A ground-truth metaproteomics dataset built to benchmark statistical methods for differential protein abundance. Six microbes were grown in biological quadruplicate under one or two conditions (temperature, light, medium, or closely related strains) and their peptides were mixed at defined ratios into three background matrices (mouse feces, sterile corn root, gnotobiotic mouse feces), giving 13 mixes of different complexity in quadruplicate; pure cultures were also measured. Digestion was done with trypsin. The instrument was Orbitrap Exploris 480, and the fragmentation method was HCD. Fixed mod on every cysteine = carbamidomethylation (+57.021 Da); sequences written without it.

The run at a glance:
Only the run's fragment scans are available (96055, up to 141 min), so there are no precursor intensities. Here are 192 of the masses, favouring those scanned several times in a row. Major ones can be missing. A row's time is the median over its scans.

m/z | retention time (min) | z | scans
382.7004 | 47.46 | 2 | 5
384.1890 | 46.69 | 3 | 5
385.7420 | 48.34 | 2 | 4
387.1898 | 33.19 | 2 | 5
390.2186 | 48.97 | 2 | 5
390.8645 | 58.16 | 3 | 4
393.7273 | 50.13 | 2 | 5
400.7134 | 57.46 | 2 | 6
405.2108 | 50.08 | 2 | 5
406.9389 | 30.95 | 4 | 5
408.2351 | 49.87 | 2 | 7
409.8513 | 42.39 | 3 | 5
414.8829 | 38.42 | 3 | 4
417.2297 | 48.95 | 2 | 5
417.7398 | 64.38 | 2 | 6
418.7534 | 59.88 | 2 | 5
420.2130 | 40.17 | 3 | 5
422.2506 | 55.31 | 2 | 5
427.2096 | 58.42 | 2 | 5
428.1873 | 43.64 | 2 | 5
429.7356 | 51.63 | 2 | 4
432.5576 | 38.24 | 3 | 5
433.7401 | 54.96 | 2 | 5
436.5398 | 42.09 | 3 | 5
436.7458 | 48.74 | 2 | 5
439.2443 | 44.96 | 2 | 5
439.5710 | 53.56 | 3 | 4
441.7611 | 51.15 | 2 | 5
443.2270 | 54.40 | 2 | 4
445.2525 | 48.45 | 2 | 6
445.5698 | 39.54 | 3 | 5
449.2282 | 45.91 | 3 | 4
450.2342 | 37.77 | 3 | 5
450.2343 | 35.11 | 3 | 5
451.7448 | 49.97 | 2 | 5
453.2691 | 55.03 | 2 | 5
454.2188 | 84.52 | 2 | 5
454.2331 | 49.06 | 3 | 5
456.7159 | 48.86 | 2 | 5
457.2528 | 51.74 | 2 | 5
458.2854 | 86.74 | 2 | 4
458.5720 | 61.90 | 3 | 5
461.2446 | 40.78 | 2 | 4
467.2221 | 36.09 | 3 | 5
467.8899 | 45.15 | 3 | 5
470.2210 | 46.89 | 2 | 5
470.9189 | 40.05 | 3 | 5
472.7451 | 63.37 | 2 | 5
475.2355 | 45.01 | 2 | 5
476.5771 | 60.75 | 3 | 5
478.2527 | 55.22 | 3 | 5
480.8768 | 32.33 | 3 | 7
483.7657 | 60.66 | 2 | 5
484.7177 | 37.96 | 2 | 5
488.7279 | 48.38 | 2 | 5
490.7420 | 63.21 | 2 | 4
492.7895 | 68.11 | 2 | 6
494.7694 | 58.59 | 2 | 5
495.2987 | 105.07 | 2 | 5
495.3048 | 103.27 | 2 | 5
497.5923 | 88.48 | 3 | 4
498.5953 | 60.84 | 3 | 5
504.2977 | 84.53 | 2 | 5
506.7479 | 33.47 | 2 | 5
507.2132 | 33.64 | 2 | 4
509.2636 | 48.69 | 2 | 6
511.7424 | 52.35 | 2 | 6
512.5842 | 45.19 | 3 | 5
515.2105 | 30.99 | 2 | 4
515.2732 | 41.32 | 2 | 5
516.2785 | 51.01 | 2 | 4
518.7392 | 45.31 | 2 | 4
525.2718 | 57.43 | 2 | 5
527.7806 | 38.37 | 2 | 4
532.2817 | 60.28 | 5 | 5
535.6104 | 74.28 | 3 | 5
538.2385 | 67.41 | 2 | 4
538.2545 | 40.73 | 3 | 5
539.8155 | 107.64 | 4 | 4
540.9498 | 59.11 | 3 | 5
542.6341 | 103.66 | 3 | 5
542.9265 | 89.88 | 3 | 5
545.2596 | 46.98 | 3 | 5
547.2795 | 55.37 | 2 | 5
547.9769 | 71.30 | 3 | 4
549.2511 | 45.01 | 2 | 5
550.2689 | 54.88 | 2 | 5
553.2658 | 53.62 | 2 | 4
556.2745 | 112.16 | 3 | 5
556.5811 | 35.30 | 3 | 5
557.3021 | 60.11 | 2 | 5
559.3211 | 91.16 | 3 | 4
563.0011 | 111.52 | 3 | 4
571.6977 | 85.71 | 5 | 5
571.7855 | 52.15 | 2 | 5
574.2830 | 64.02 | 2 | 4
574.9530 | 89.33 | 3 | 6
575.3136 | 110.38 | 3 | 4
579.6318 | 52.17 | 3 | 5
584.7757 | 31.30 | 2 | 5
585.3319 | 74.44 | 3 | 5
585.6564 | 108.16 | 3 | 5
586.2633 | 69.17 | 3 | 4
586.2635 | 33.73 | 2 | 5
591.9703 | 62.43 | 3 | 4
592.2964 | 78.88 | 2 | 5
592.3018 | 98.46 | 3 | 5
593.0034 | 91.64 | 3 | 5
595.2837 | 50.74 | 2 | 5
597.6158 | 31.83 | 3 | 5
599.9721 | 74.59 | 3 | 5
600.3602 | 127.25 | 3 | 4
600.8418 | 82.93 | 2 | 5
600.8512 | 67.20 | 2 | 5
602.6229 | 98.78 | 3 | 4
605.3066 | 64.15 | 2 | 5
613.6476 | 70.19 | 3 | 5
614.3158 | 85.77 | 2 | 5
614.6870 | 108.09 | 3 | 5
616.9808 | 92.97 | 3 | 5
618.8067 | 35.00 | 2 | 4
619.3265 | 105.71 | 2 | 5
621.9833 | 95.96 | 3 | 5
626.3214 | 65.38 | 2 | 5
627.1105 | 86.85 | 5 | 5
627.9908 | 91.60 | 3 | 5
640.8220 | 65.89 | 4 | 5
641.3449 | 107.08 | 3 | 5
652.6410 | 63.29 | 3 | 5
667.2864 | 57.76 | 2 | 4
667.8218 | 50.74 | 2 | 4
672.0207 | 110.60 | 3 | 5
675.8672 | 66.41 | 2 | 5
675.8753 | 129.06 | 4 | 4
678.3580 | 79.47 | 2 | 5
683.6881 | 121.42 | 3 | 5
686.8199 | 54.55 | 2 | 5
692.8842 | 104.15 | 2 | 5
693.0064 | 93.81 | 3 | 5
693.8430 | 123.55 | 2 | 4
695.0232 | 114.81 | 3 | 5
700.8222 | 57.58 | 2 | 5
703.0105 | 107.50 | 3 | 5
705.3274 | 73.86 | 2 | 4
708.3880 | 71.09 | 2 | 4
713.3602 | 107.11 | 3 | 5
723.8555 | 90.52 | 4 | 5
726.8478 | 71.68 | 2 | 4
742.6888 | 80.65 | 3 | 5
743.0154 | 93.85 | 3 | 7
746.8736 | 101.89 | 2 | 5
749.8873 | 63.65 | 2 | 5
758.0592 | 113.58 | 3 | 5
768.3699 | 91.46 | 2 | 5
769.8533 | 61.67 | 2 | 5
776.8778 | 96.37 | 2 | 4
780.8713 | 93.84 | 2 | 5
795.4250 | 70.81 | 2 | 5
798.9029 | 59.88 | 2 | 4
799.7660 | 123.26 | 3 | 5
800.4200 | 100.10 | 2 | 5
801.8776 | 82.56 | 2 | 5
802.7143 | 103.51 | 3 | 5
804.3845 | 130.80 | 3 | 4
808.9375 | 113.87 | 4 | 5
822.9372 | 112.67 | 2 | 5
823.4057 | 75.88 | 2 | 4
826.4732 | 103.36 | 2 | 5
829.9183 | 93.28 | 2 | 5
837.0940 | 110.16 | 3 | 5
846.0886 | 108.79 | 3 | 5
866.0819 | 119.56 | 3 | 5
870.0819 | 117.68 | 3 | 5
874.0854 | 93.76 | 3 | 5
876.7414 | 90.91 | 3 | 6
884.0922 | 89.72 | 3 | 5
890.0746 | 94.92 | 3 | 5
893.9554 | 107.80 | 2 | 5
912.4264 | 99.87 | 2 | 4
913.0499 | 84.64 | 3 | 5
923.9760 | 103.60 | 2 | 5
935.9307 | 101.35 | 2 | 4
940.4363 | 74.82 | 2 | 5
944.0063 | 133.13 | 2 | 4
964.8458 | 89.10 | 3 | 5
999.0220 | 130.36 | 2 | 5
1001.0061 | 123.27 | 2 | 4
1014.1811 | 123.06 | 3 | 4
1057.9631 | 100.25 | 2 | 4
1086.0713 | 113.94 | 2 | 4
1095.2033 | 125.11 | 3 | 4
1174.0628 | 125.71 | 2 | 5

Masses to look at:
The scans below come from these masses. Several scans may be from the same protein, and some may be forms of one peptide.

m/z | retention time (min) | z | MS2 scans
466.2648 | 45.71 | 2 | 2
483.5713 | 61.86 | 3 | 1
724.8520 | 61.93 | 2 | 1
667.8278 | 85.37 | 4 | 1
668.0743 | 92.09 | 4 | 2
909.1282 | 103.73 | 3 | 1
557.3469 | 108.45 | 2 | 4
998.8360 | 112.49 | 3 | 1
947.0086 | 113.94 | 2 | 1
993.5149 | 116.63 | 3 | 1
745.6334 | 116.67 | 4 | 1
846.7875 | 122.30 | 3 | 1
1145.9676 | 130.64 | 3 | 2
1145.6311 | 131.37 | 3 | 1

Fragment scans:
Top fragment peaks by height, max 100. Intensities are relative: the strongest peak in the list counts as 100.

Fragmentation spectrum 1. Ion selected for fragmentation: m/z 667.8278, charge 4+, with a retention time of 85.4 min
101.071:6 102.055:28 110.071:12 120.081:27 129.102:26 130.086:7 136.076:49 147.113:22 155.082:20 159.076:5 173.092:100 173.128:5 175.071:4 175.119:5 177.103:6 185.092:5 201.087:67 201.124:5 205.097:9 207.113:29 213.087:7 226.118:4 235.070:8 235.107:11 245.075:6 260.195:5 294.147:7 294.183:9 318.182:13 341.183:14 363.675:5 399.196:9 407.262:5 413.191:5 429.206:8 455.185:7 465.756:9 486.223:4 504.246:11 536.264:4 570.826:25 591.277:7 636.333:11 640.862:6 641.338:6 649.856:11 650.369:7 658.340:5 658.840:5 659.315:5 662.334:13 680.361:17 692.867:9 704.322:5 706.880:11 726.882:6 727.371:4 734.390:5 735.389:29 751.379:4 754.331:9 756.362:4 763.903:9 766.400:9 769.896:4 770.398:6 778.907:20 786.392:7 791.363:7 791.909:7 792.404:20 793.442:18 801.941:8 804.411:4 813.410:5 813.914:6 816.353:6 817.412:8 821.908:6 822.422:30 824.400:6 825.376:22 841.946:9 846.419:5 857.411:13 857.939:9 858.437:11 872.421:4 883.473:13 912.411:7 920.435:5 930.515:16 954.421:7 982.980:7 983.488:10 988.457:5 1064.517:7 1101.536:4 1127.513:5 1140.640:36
Sequence: AEPDKYSYASSGNGTPLHLSGELFK
Confidence in the match: 0.99
From: Tripartite tricarboxylate transporter substrate binding protein (RL4019, Q1MC23, Rhizobium johnstonii)
What each peak is: 102.06 [imm E] | 110.07 [imm H] | 120.08 [imm F] | 129.10 [y1-H2O] | 130.09 [y1-NH3] | 136.08 [imm Y] | 147.11 [y1] | 159.08 [AS internal] | 173.09 [a2] | 173.13 [LS-CO internal] | 175.07 [SS internal] | 185.09 [PD-CO internal] | 201.09 [b2] | 201.12 [LS internal] | 207.11 [YA-CO internal] | 213.09 [PD internal] | 235.11 [YA internal] | 294.18 [y2] | 341.18 [PDK internal] | 407.26 [y3] | 465.76 [y8++] | 504.25 [PDKY internal] | 570.83 [y10++] | 591.28 [PDKYS internal] | 640.86 [y12-H2O++] | 641.34 [y12-NH3++] | 649.86 [y12++] | 680.36 [y6] | 704.32 [b6] | 706.88 [y13++] | 726.88 [y14-NH3++] | 735.39 [y14++] | 769.90 [y15-H2O++] | 770.40 [y15-NH3++] | 778.91 [y15++] | 791.36 [b7] | 793.44 [y7] | 813.41 [y16-H2O++] | 813.91 [y16-NH3++] | 822.42 [y16++] | 857.94 [y17++] | 858.44 [y17++ isotope] | 930.52 [y8] | 954.42 [b8] | 982.98 [y19++] | 983.49 [y19++ isotope] | 1064.52 [y20++] | 1140.64 [y10]

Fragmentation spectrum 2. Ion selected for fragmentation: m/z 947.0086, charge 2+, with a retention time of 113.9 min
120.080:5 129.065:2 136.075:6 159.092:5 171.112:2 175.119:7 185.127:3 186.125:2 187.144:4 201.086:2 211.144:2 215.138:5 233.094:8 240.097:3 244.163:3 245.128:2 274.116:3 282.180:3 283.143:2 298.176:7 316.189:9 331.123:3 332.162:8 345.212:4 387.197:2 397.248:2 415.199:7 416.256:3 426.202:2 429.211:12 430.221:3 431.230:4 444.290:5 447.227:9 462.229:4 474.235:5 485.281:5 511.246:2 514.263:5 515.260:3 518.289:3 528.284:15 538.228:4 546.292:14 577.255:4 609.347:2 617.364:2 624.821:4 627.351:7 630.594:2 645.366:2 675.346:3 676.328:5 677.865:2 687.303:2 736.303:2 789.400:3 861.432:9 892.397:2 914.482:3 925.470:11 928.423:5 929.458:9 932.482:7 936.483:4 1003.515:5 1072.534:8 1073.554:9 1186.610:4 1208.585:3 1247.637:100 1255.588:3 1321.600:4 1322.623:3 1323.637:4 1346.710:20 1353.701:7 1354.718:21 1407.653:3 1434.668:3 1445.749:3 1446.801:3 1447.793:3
Sequence: TITMVVPFAAGGSTDVVAR isolated at M+1
Confidence in the match: 0.99
From: Tripartite tricarboxylate transporter substrate binding protein (RL4019, Q1MC23, Rhizobium johnstonii)
What each peak is: 120.08 [imm F] | 129.07 [AG internal] | 171.11 [VA internal] | 175.12 [y1] | 187.14 [a2] | 215.14 [b2] | 233.09 [TM internal] | 245.13 [PF internal] | 298.18 [b3-H2O] | 316.19 [b3] | 332.16 [TMV internal] | 429.21 [b4-H2O] | 431.23 [y9++] | 444.29 [y4] | 447.23 [b4] | 528.28 [b5-H2O] | 546.29 [b5] | 617.36 [a6] | 627.35 [b6-H2O] | 645.37 [b6] | 861.43 [y9] | 914.48 [y10-H2O] | 932.48 [y10] | 1003.52 [y11] | 1247.64 [y13] | 1346.71 [y14] | 1445.75 [y15]

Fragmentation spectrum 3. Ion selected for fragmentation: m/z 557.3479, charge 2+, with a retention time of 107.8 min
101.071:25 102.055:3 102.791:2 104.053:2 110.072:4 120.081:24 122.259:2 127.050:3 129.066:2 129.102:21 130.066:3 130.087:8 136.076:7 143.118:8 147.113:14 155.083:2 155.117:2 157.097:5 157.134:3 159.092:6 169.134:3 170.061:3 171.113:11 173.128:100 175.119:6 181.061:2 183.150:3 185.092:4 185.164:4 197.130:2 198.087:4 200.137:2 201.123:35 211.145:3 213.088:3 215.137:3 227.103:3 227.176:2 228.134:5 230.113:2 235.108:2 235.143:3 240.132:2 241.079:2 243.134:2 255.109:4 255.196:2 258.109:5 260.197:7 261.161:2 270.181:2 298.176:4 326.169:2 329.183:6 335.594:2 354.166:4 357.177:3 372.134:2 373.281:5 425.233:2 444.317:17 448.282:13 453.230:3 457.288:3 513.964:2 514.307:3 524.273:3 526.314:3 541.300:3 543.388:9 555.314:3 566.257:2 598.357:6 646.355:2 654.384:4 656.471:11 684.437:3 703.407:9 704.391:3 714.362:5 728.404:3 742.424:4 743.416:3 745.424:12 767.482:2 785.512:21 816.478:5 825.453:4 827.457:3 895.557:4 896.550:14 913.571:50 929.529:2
Sequence: TVQELVALLK
Confidence in the match: 0.99
From: Tripartite tricarboxylate transporter substrate binding protein (RL4019, Q1MC23, Rhizobium johnstonii)
What each peak is: 101.07 [imm Q] | 102.06 [imm E] | 129.10 [y1-H2O] | 130.09 [y1-NH3] | 143.12 [VA-CO internal] | 147.11 [y1] | 171.11 [VA internal] | 173.13 [a2] | 200.14 [VQ-CO internal] | 201.12 [b2] | 215.14 [EL-CO internal] | 227.18 [LL internal] | 228.13 [VQ internal] | 230.11 [QE-CO internal] | 243.13 [EL internal] | 258.11 [QE internal] | 260.20 [y2] | 329.18 [b3] | 357.18 [VQE internal] | 373.28 [y3] | 444.32 [y4] | 448.28 [y8-H2O++] | 457.29 [y8++] | 543.39 [y5] | 656.47 [y6] | 785.51 [y7] | 895.56 [y8-H2O] | 896.55 [y8-NH3] | 913.57 [y8]

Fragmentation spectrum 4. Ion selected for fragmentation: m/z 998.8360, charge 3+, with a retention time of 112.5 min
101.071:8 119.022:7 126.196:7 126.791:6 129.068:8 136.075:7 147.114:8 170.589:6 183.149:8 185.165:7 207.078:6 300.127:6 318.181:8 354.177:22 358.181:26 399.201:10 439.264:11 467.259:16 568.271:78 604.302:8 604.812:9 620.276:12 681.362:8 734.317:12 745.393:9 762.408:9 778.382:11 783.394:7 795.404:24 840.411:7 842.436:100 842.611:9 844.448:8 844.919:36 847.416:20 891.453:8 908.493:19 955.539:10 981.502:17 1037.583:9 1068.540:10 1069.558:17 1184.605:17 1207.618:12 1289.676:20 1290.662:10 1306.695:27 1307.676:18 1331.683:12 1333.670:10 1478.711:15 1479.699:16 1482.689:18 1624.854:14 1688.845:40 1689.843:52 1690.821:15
Sequence: GAGPALNDVIGNQVPIM(ox)FDNLPSSSSHIK
Confidence in the match: 0.99
From: Tripartite tricarboxylate transporter substrate binding protein (RL4019, Q1MC23, Rhizobium johnstonii)
What each peak is: 101.07 [a2] | 129.07 [b2] | 147.11 [y1] | 354.18 [b5] | 358.18 [PIM(ox) internal] | 399.20 [GNQV internal] | 467.26 [b6] | 745.39 [y7] | 778.38 [b9-NH3] | 795.40 [b9] | 842.44 [y8] | 844.92 [y15++] | 891.45 [b10-NH3] | 908.49 [b10] | 955.54 [y9] | 1069.56 [y10] | 1184.61 [y11] | 1207.62 [b13] | 1289.68 [b14-NH3] | 1306.70 [b14] | 1331.68 [y12] | 1478.71 [y13] | 1624.85 [y15-CH4SO] | 1688.85 [y15] | 1689.84 [y15 isotope]

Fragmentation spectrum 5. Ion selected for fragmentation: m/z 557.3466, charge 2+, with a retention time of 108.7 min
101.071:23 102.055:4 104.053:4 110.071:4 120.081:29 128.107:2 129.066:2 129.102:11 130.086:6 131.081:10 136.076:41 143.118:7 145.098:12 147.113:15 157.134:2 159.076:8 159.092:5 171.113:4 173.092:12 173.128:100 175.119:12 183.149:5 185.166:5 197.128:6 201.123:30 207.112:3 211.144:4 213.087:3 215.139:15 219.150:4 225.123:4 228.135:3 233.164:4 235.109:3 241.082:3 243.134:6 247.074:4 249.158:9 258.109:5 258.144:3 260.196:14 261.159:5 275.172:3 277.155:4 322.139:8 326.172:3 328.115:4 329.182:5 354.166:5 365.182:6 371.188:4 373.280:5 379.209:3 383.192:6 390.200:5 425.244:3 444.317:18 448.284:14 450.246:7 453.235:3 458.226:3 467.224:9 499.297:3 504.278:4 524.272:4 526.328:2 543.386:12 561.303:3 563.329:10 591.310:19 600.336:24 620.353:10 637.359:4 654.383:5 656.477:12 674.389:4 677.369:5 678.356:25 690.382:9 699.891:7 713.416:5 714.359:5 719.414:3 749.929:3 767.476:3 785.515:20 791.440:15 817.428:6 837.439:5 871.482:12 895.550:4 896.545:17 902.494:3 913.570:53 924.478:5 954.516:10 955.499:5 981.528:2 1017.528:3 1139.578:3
The same precursor as scan 3. The peaks in common include that scan's b3, y1, y2, y3, y4, y5, y7 and y8.
Sequence: TVQELVALLK
Confidence in the match: 0.99
From: Tripartite tricarboxylate transporter substrate binding protein (RL4019, Q1MC23, Rhizobium johnstonii)
What each peak is: 101.07 [imm Q] | 102.06 [imm E] | 129.10 [y1-H2O] | 130.09 [y1-NH3] | 147.11 [y1] | 173.13 [a2] | 201.12 [b2] | 260.20 [y2] | 329.18 [b3] | 373.28 [y3] | 444.32 [y4] | 448.28 [y8-H2O++] | 458.23 [b4] | 543.39 [y5] | 785.52 [y7] | 896.55 [y8-NH3] | 913.57 [y8]
Probable second peptide in the scan: HTDIPLASFVSSIER/3 at m/z 557.96, with 175.12 [y1] | 467.22 [b4] | 504.28 [y4] | 591.31 [y5] | 690.38 [y6] | 924.48 [y8]

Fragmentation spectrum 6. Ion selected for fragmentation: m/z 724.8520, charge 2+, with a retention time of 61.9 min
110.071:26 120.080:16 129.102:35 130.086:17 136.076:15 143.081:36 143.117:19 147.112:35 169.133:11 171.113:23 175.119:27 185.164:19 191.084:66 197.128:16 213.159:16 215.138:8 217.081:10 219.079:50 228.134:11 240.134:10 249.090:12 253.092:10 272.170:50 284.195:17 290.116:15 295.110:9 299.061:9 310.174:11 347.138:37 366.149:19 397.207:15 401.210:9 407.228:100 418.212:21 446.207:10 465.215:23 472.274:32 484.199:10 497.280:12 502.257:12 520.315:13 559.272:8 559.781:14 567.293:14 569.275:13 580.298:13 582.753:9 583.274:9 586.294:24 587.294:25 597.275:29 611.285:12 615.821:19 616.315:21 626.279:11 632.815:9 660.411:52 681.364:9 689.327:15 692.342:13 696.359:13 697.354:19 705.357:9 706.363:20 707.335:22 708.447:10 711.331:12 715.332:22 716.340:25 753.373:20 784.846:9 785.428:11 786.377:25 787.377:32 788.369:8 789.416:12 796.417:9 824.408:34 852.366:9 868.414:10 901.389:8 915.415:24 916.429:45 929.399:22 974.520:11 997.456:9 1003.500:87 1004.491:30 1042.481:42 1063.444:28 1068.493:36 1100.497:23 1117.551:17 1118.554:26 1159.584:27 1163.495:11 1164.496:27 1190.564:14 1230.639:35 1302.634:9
Sequence: SMAGVSMQHIPYK
Confidence in the match: 0.99
From: Tripartite tricarboxylate transporter substrate binding protein (RL4019, Q1MC23, Rhizobium johnstonii)
What each peak is: 110.07 [imm H] | 129.10 [y1-H2O] | 130.09 [y1-NH3] | 136.08 [imm Y] | 147.11 [y1] | 191.08 [a2] | 219.08 [b2] | 228.13 [AGV internal] | 290.12 [b3] | 310.17 [y2] | 347.14 [b4] | 407.23 [y3] | 418.21 [a5] | 446.21 [b5] | 484.20 [SMQH internal] | 502.26 [y8++] | 520.32 [y4] | 580.30 [y10++] | 615.82 [y11++] | 716.34 [prec-NH3++] | 785.43 [y6] | 929.40 [b9] | 1003.50 [y8] | 1042.48 [b10] | 1159.58 [y10] | 1230.64 [y11]
Probable second peptide in the scan: GIITM(ox)EAEGAGEPR/2 at m/z 723.85, with 171.11 [b2] | 175.12 [y1] | 272.17 [y2] | 284.20 [b3] | 401.21 [y3] | 586.29 [y6] | 715.33 [y7] | 786.38 [y8] | 915.42 [y9] | 1163.50 [y11]

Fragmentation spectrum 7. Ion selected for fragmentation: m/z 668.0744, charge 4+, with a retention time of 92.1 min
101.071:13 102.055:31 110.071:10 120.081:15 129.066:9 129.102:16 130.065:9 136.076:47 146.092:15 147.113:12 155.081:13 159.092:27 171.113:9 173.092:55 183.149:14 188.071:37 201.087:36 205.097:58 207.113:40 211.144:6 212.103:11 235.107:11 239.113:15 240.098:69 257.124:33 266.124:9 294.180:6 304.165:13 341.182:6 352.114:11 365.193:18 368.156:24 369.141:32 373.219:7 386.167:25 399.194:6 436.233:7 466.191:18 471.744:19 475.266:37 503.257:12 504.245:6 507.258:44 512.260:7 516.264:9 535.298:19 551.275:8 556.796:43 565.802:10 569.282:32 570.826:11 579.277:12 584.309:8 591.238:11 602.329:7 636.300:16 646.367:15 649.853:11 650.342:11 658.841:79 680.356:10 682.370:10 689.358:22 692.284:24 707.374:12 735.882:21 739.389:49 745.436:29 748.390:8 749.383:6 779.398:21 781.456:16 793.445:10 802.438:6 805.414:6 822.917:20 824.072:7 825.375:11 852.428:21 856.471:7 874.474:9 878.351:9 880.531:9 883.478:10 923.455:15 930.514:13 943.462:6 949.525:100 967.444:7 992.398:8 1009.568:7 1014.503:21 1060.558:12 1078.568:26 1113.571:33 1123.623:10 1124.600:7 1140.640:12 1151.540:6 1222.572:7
Compared with scan 1, this peptide measures about 0.99 Da heavier. Shared peaks include that scan's y1, y2, y6, y7, y8, y10, y10++ and y12++. Moved by the same mass, divided by the ion's charge: that scan's y13++ to 707.37, y14++ to 735.88, y15++ to 779.40, y16++ to 822.92.
Sequence: AEPDKYSYASSGN(deam)GTPLHLSGELFK
Confidence in the match: 0.95
From: Tripartite tricarboxylate transporter substrate binding protein (RL4019, Q1MC23, Rhizobium johnstonii)
What each peak is: 102.06 [imm E] | 110.07 [imm H] | 120.08 [imm F] | 129.10 [y1-H2O] | 136.08 [imm Y] | 147.11 [y1] | 173.09 [a2] | 201.09 [b2] | 294.18 [y2] | 570.83 [y10++] | 649.85 [y12++] | 680.36 [y6] | 707.37 [y13++] | 735.88 [y14++] | 779.40 [y15++] | 793.45 [y7] | 822.92 [y16++] | 930.51 [y8] | 1123.62 [y10-NH3] | 1140.64 [y10]

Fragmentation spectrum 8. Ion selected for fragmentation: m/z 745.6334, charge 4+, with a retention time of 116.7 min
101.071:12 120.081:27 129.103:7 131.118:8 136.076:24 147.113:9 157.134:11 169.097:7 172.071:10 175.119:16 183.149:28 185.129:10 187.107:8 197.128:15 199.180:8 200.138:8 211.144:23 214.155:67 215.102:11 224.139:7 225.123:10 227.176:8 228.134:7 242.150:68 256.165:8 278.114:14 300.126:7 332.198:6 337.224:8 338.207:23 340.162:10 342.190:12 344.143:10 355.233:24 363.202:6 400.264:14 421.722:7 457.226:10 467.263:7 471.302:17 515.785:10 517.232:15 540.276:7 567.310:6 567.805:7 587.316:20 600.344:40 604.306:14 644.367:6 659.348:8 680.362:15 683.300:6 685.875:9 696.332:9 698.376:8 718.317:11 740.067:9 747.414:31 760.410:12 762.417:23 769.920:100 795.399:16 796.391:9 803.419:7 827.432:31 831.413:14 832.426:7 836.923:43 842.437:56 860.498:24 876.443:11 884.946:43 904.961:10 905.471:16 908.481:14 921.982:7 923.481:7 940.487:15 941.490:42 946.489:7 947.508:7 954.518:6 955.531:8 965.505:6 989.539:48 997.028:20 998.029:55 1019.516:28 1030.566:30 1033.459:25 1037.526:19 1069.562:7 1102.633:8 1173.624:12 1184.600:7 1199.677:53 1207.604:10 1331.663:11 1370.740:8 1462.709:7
Sequence: GAGPALNDVIGNQVPIMFDNLPSSSSHIK isolated at M+1
Confidence in the match: 0.99
From: Tripartite tricarboxylate transporter substrate binding protein (RL4019, Q1MC23, Rhizobium johnstonii)
What each peak is: 101.07 [a2] | 120.08 [imm F] | 129.10 [y1-H2O] | 147.11 [y1] | 421.72 [y8++] | 467.26 [b6] | 696.33 [b8] | 795.40 [b9] | 836.92 [y15++] | 842.44 [y8] | 908.48 [b10] | 941.49 [y17-H2O++] | 947.51 [b11-H2O] | 955.53 [y9] | 965.51 [b11] | 1069.56 [y10] | 1184.60 [y11] | 1207.60 [b13] | 1331.66 [y12] | 1462.71 [y13]

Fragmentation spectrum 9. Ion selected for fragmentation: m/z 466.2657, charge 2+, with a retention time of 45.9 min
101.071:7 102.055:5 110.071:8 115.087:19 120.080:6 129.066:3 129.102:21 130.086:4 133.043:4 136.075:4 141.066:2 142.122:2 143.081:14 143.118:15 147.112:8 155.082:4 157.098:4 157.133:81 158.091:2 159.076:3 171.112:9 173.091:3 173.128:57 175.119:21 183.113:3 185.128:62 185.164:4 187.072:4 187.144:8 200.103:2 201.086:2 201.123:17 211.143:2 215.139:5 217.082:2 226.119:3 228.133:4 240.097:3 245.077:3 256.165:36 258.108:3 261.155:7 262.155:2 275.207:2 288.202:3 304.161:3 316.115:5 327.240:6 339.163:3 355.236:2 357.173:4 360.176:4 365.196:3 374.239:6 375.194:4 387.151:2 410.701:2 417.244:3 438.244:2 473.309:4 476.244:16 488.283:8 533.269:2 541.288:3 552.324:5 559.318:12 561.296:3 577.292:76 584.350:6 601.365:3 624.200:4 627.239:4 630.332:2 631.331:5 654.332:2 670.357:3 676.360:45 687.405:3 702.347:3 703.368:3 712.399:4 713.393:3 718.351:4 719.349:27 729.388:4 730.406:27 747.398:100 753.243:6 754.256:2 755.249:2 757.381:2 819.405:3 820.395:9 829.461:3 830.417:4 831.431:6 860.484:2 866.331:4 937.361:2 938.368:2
Sequence: ALAVTTAER
Confidence in the match: 0.99
From: Tripartite tricarboxylate transporter substrate binding protein (RL4019, Q1MC23, Rhizobium johnstonii)
What each peak is: 102.06 [imm E] | 143.12 [AV-CO internal] | 155.08 [TA-H2O internal] | 157.13 [a2] | 158.09 [y1-NH3] | 171.11 [AV internal] | 173.09 [TA internal] | 173.13 [VT-CO internal] | 175.12 [y1] | 183.11 [VT-H2O internal] | 185.13 [b2] | 201.09 [AE internal] | 201.12 [VT internal] | 256.17 [b3] | 304.16 [y2] | 327.24 [a4] | 355.24 [b4] | 365.20 [y7-H2O++] | 375.19 [y3] | 476.24 [y4] | 577.29 [y5] | 676.36 [y6] | 729.39 [y7-H2O] | 747.40 [y7] | 860.48 [y8]
Probable second peptide in the scan: LTCAAIER/2 at m/z 467.24, with 215.14 [b2] | 417.24 [y3] | 488.28 [y4] | 559.32 [y5] | 719.35 [y6] | 820.40 [y7]

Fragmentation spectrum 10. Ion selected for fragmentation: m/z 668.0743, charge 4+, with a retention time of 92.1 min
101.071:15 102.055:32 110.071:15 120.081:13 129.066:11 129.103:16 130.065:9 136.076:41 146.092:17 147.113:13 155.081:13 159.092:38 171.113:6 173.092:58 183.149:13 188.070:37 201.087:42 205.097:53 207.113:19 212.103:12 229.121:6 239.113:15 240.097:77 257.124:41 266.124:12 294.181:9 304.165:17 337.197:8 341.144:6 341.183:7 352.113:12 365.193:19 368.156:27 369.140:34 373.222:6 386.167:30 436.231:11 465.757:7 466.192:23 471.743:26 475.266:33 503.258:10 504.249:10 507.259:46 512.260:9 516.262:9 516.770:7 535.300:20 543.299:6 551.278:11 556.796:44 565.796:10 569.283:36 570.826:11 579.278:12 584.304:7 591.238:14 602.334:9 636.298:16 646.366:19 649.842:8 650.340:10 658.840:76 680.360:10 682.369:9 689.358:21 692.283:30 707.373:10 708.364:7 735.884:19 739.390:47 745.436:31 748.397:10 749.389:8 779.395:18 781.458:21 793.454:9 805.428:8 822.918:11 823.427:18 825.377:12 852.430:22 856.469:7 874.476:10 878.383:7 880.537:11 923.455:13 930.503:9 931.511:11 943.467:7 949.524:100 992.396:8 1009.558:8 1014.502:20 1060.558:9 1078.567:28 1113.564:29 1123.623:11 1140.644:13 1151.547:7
Same precursor as scan 7 and at about the same time. Recurring here: that scan's y7, y8, y10, y10++, y13++, y14++, y15++ and y16++.
Sequence: AEPDKYSYASSGN(deam)GTPLHLSGELFK
Confidence in the match: 0.80
From: Tripartite tricarboxylate transporter substrate binding protein (RL4019, Q1MC23, Rhizobium johnstonii), if the peptide is right
What each peak is: 102.06 [imm E] | 110.07 [imm H] | 120.08 [imm F] | 129.10 [y1-H2O] | 136.08 [imm Y] | 147.11 [y1] | 173.09 [a2] | 201.09 [b2] | 294.18 [y2] | 465.76 [y8++] | 570.83 [y10++] | 680.36 [y6] | 707.37 [y13++] | 735.88 [y14++] | 779.40 [y15++] | 793.45 [y7] | 822.92 [y16++] | 930.50 [y8] | 931.51 [y8 isotope] | 1123.62 [y10-NH3] | 1140.64 [y10]

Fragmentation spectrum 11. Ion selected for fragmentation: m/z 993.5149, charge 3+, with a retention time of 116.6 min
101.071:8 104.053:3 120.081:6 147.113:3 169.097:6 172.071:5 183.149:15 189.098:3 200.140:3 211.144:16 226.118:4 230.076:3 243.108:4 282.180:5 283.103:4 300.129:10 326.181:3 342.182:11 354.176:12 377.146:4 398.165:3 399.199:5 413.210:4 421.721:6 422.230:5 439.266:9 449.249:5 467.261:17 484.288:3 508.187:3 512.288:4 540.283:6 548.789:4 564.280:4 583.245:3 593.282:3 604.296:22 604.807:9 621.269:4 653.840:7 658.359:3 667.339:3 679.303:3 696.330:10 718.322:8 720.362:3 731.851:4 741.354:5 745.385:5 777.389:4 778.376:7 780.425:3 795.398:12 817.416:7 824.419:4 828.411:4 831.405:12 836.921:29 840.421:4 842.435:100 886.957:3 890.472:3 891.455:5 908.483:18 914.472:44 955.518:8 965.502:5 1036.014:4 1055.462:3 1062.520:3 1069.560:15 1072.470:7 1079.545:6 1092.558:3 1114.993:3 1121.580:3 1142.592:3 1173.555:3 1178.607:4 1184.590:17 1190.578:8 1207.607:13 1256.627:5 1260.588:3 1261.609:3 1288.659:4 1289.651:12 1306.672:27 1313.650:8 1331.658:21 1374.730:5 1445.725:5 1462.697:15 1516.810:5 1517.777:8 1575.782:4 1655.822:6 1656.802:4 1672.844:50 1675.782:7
Relative to scan 4, the neutral mass is about 15.96 Da lighter. Shared peaks include that scan's b14, y1, y7, y8, y9, y10, y11 and y12. Moved by the same mass, divided by the ion's charge: that scan's y15++ to 836.92.
Sequence: GAGPALNDVIGNQVPIMFDNLPSSSSHIK
Confidence in the match: 0.90
From: Tripartite tricarboxylate transporter substrate binding protein (RL4019, Q1MC23, Rhizobium johnstonii)
What each peak is: 101.07 [a2] | 104.05 [imm M] | 120.08 [imm F] | 147.11 [y1] | 169.10 [PA internal] | 172.07 [GN internal] | 183.15 [PI-CO internal] | 211.14 [PI internal] | 226.12 [AGP internal] | 230.08 [ND internal] | 243.11 [NQ internal] | 282.18 [PAL internal] | 300.13 [GNQ internal] | 326.18 [a5] | 342.18 [PIM internal] | 354.18 [b5] | 377.15 [FDN internal] | 399.20 [GNQV internal] | 413.21 [y8-NH3++] | 421.72 [y8++] | 439.27 [a6] | 449.25 [b6-H2O] | 467.26 [b6] | 484.29 [y4] | 508.19 [MFDN internal] | 564.28 [b7-NH3] | 583.25 [PSSSSH internal] | 679.30 [b8-NH3] | 696.33 [b8] | 718.32 [PIMFDN internal] | 731.85 [y13++] | 745.39 [y7] | 777.39 [b9-H2O] | 778.38 [b9-NH3] | 795.40 [b9] | 824.42 [y8-H2O] | 828.41 [y15-NH3++] | 836.92 [y15++] | 842.44 [y8] | 890.47 [b10-H2O] | 891.46 [b10-NH3] | 908.48 [b10] | 955.52 [y9] | 965.50 [b11] | 1036.01 [y19++] | 1062.52 [b12-NH3] | 1069.56 [y10] | 1079.55 [b12] | 1092.56 [y20++] | 1184.59 [y11] | 1190.58 [b13-NH3] | 1207.61 [b13] | 1256.63 [y23++] | 1288.66 [b14-H2O] | 1289.65 [b14-NH3] | 1306.67 [b14] | 1313.65 [y12-H2O] | 1331.66 [y12] | 1462.70 [y13] | 1516.81 [b16] | 1575.78 [y14] | 1655.82 [y15-NH3] | 1672.84 [y15]

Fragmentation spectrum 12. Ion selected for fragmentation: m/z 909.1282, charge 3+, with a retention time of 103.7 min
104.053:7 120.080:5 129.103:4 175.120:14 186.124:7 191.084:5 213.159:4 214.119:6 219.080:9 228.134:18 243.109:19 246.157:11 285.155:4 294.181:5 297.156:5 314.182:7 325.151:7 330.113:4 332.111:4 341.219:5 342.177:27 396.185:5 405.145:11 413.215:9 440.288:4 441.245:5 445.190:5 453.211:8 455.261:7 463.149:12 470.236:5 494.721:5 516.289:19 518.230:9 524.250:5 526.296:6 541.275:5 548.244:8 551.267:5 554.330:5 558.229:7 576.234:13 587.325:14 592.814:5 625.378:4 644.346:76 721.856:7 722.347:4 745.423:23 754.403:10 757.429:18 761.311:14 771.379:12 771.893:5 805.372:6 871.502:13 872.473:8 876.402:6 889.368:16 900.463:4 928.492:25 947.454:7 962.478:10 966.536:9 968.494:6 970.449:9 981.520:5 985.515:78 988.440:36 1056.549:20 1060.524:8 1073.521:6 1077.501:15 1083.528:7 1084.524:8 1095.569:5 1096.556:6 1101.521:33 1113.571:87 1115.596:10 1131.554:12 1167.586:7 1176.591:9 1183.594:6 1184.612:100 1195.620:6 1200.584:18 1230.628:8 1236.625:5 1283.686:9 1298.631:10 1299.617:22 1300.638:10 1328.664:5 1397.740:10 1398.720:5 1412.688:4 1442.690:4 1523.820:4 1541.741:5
Sequence: MSEDLGQQVIVQNVAGAGGNLGAGNVAR
Confidence in the match: 0.99
From: Tripartite tricarboxylate transporter substrate binding protein (RL4019, Q1MC23, Rhizobium johnstonii)
What each peak is: 104.05 [imm M] | 175.12 [y1] | 186.12 [NV-CO internal] | 191.08 [a2] | 213.16 [VI internal] | 214.12 [NV internal] | 219.08 [b2] | 228.13 [QV internal] | 243.11 [QN internal] | 246.16 [y2] | 285.16 [NVA internal] | 330.11 [b3-H2O] | 332.11 [SED internal] | 341.22 [QVI internal] | 342.18 [VQN internal] | 413.22 [GQQV internal] | 440.29 [QVIV internal] | 441.25 [VQNV internal] | 445.19 [SEDL internal] | 455.26 [IVQN internal] | 463.15 [b4] | 516.29 [y5] | 558.23 [b5-H2O] | 576.23 [b5] | 587.33 [y6] | 592.81 [y14++] | 644.35 [y7] | 757.43 [y8] | 761.31 [b7] | 889.37 [b8] | 928.49 [y10] | 968.49 [y11-NH3] | 985.52 [y11] | 988.44 [b9] | 1056.55 [y12] | 1073.52 [a10] | 1083.53 [b10-H2O] | 1084.52 [b10-H2O isotope] | 1096.56 [y13-NH3] | 1101.52 [b10] | 1113.57 [y13] | 1167.59 [y14-NH3] | 1184.61 [y14] | 1200.58 [b11] | 1283.69 [y15] | 1328.66 [b12] | 1397.74 [y16] | 1442.69 [b13] | 1541.74 [b14]

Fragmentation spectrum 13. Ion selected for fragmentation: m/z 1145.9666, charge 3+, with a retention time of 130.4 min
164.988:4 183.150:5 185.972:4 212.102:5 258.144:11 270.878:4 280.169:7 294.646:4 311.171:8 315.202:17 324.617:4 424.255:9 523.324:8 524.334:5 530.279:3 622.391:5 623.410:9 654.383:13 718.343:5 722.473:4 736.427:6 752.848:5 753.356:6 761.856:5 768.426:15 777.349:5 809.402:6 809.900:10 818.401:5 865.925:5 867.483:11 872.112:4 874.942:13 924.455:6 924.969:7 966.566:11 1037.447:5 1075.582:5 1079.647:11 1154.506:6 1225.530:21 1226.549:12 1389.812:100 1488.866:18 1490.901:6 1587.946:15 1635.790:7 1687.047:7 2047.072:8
Sequence: STPYDAEKDFAPISLLVVVPNVLVVNPELPAK isolated at M+1
Confidence in the match: 0.90
From: Tripartite tricarboxylate transporter substrate binding protein (RL4019, Q1MC23, Rhizobium johnstonii)
What each peak is: 212.10 [PN internal] | 258.14 [a3] | 311.17 [VPN internal] | 315.20 [y3] | 424.26 [PNVL internal] | 523.32 [PNVLV internal] | 622.39 [PNVLVV internal] | 623.41 [PISLLV internal] | 654.38 [y6] | 718.34 [b13++] | 736.43 [y14-NH3++] | 752.85 [b14-H2O++] | 753.36 [b14-H2O++ isotope] | 761.86 [b14++] | 768.43 [y7] | 809.40 [b15-H2O++] | 809.90 [b15-H2O++ isotope] | 818.40 [b15++] | 874.94 [b16++] | 966.57 [y9] | 1079.65 [y10] | 1154.51 [b10] | 1225.53 [b11] | 1389.81 [y13] | 1488.87 [y14] | 1587.95 [y15] | 1635.79 [b15]

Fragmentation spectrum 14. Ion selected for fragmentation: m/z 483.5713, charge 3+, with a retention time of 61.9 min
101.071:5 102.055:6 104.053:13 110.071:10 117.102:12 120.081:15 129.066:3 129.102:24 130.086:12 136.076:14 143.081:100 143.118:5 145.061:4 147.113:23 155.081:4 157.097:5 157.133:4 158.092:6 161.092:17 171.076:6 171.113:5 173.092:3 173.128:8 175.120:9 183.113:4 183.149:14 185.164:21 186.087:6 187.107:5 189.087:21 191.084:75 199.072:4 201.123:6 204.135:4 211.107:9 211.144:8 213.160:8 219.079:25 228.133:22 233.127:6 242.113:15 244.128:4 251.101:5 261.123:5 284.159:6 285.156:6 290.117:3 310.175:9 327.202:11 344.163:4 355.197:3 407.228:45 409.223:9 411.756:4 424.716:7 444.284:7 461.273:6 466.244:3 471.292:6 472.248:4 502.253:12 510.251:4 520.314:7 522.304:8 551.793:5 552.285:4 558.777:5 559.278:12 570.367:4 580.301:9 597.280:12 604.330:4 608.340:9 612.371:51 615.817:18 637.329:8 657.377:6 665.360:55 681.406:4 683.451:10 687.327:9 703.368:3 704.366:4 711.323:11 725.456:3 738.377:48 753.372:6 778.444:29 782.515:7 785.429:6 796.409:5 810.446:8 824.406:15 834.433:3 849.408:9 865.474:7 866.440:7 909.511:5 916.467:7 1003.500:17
The same neutral mass as scan 6, at another charge and at about the same time. Recurring here: scan 6's y2, y3, y4, y6, y8, y8++, y10++ and y11++.
Sequence: SMAGVSMQHIPYK
Confidence in the match: 0.99
From: Tripartite tricarboxylate transporter substrate binding protein (RL4019, Q1MC23, Rhizobium johnstonii)
What each peak is: 101.07 [imm Q] | 104.05 [imm M] | 110.07 [imm H] | 129.10 [y1-H2O] | 130.09 [y1-NH3] | 136.08 [imm Y] | 147.11 [y1] | 191.08 [a2] | 219.08 [b2] | 244.13 [GVS internal] | 290.12 [b3] | 310.18 [y2] | 407.23 [y3] | 502.25 [y8++] | 510.25 [MQHI internal] | 520.31 [y4] | 551.79 [y9++] | 580.30 [y10++] | 615.82 [y11++] | 657.38 [y5] | 785.43 [y6] | 916.47 [y7] | 1003.50 [y8]
Probable second peptide in the scan: VQTDLSFR/2 at m/z 483.26, with 175.12 [y1] | 228.13 [b2] | 522.30 [y4] | 637.33 [y5] | 738.38 [y6] | 866.44 [y7]

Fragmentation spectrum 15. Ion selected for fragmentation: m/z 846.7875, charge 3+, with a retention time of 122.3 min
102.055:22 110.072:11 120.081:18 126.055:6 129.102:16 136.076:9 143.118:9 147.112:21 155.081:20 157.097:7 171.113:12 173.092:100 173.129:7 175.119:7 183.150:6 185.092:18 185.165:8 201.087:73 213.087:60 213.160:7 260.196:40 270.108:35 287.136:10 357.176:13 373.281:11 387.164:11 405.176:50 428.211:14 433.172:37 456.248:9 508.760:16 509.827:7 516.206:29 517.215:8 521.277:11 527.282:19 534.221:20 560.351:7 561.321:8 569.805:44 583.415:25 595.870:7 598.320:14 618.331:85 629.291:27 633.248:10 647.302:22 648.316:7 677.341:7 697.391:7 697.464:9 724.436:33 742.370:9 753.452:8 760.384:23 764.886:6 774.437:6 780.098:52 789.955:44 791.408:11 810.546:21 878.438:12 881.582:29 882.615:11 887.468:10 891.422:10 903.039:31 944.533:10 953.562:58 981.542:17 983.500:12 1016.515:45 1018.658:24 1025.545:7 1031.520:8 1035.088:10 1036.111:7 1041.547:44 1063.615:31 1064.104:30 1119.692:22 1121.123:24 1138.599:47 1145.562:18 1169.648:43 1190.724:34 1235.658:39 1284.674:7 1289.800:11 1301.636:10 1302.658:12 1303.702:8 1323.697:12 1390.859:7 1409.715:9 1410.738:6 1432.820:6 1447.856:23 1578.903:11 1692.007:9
Sequence: AEPDGYTILMGTVATHALNPLILK
Confidence in the match: 0.90
From: Tripartite tricarboxylate transporter substrate binding protein (RL4019, Q1MC23, Rhizobium johnstonii)
What each peak is: 102.06 [imm E] | 110.07 [imm H] | 129.10 [y1-H2O] | 136.08 [imm Y] | 147.11 [y1] | 173.09 [a2] | 201.09 [b2] | 260.20 [y2] | 270.11 [PDG internal] | 373.28 [y3] | 433.17 [PDGY internal] | 509.83 [y9++] | 534.22 [PDGYT internal] | 560.35 [y10++] | 583.42 [y5] | 595.87 [y11++] | 633.25 [b6] | 647.30 [PDGYTI internal] | 697.46 [y6] | 724.44 [y14++] | 780.10 [y22+++] | 789.96 [y15++] | 810.55 [y7] | 881.58 [y8] | 903.04 [y17++] | 953.56 [y18++] | 1018.66 [y9] | 1035.09 [y19++] | 1063.62 [y20++] | 1119.69 [y10] | 1121.12 [y21++] | 1169.65 [y22++] | 1190.72 [y11] | 1289.80 [y12] | 1390.86 [y13] | 1447.86 [y14] | 1578.90 [y15] | 1692.01 [y16]
Probable second peptide in the scan: GLADAVAVGNIFSSPPPGPILQCTR/3 at m/z 846.45, with 171.11 [b2] | 175.12 [y1] | 357.18 [b4] | 428.21 [b5] | 527.28 [b6] | 598.32 [b7] | 677.34 [y5] | 697.39 [b8] | 981.54 [b11] | 1041.55 [y9] | 1138.60 [y10] | 1235.66 [y11] | 1409.72 [y13]

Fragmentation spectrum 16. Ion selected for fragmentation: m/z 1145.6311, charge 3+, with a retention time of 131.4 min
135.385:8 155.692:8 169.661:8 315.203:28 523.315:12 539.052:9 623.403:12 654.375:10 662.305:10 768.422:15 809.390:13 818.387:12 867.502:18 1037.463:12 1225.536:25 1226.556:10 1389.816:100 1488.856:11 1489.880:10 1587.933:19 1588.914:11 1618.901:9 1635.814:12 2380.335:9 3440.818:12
Sequence: STPYDAEKDFAPISLLVVVPNVLVVNPELPAK
Confidence in the match: 0.90
From: Tripartite tricarboxylate transporter substrate binding protein (RL4019, Q1MC23, Rhizobium johnstonii)
What each peak is: 315.20 [y3] | 654.38 [y6] | 768.42 [y7] | 809.39 [b15-H2O++] | 818.39 [b15++] | 867.50 [y8] | 1225.54 [b11] | 1389.82 [y13] | 1488.86 [y14] | 1587.93 [y15] | 1635.81 [b15]

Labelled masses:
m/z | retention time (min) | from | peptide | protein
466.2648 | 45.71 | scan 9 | ALAVTTAER | Tripartite tricarboxylate transporter substrate binding protein (Q1MC23)
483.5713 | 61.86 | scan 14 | SMAGVSMQHIPYK | Tripartite tricarboxylate transporter substrate binding protein (Q1MC23)
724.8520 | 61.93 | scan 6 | SMAGVSMQHIPYK | Tripartite tricarboxylate transporter substrate binding protein (Q1MC23)
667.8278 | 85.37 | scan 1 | AEPDKYSYASSGNGTPLHLSGELFK | Tripartite tricarboxylate transporter substrate binding protein (Q1MC23)
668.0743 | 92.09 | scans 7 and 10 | AEPDKYSYASSGN(deam)GTPLHLSGELFK | Tripartite tricarboxylate transporter substrate binding protein (Q1MC23)
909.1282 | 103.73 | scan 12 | MSEDLGQQVIVQNVAGAGGNLGAGNVAR | Tripartite tricarboxylate transporter substrate binding protein (Q1MC23)
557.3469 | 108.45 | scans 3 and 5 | TVQELVALLK | Tripartite tricarboxylate transporter substrate binding protein (Q1MC23)
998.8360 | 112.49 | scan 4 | GAGPALNDVIGNQVPIM(ox)FDNLPSSSSHIK | Tripartite tricarboxylate transporter substrate binding protein (Q1MC23)
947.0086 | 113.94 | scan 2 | TITMVVPFAAGGSTDVVAR isolated at M+1 | Tripartite tricarboxylate transporter substrate binding protein (Q1MC23)
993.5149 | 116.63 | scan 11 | GAGPALNDVIGNQVPIMFDNLPSSSSHIK | Tripartite tricarboxylate transporter substrate binding protein (Q1MC23)
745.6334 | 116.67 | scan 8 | GAGPALNDVIGNQVPIMFDNLPSSSSHIK isolated at M+1 | Tripartite tricarboxylate transporter substrate binding protein (Q1MC23)
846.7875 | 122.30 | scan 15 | AEPDGYTILMGTVATHALNPLILK | Tripartite tricarboxylate transporter substrate binding protein (Q1MC23)
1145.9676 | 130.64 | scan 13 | STPYDAEKDFAPISLLVVVPNVLVVNPELPAK isolated at M+1 | Tripartite tricarboxylate transporter substrate binding protein (Q1MC23)
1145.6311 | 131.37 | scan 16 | STPYDAEKDFAPISLLVVVPNVLVVNPELPAK | Tripartite tricarboxylate transporter substrate binding protein (Q1MC23)

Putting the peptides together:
- Scans 1, 2, 3, 4, 5, 6, 7, 8, 9, 11, 12, 13, 14, 15 and 16: 9 peptides of Tripartite tricarboxylate transporter substrate binding protein (RL4019, Q1MC23, Rhizobium johnstonii). These scans cover residues 37-55, 61-221 and 227-235 of its 330 residues. Scan 10 may belong here too.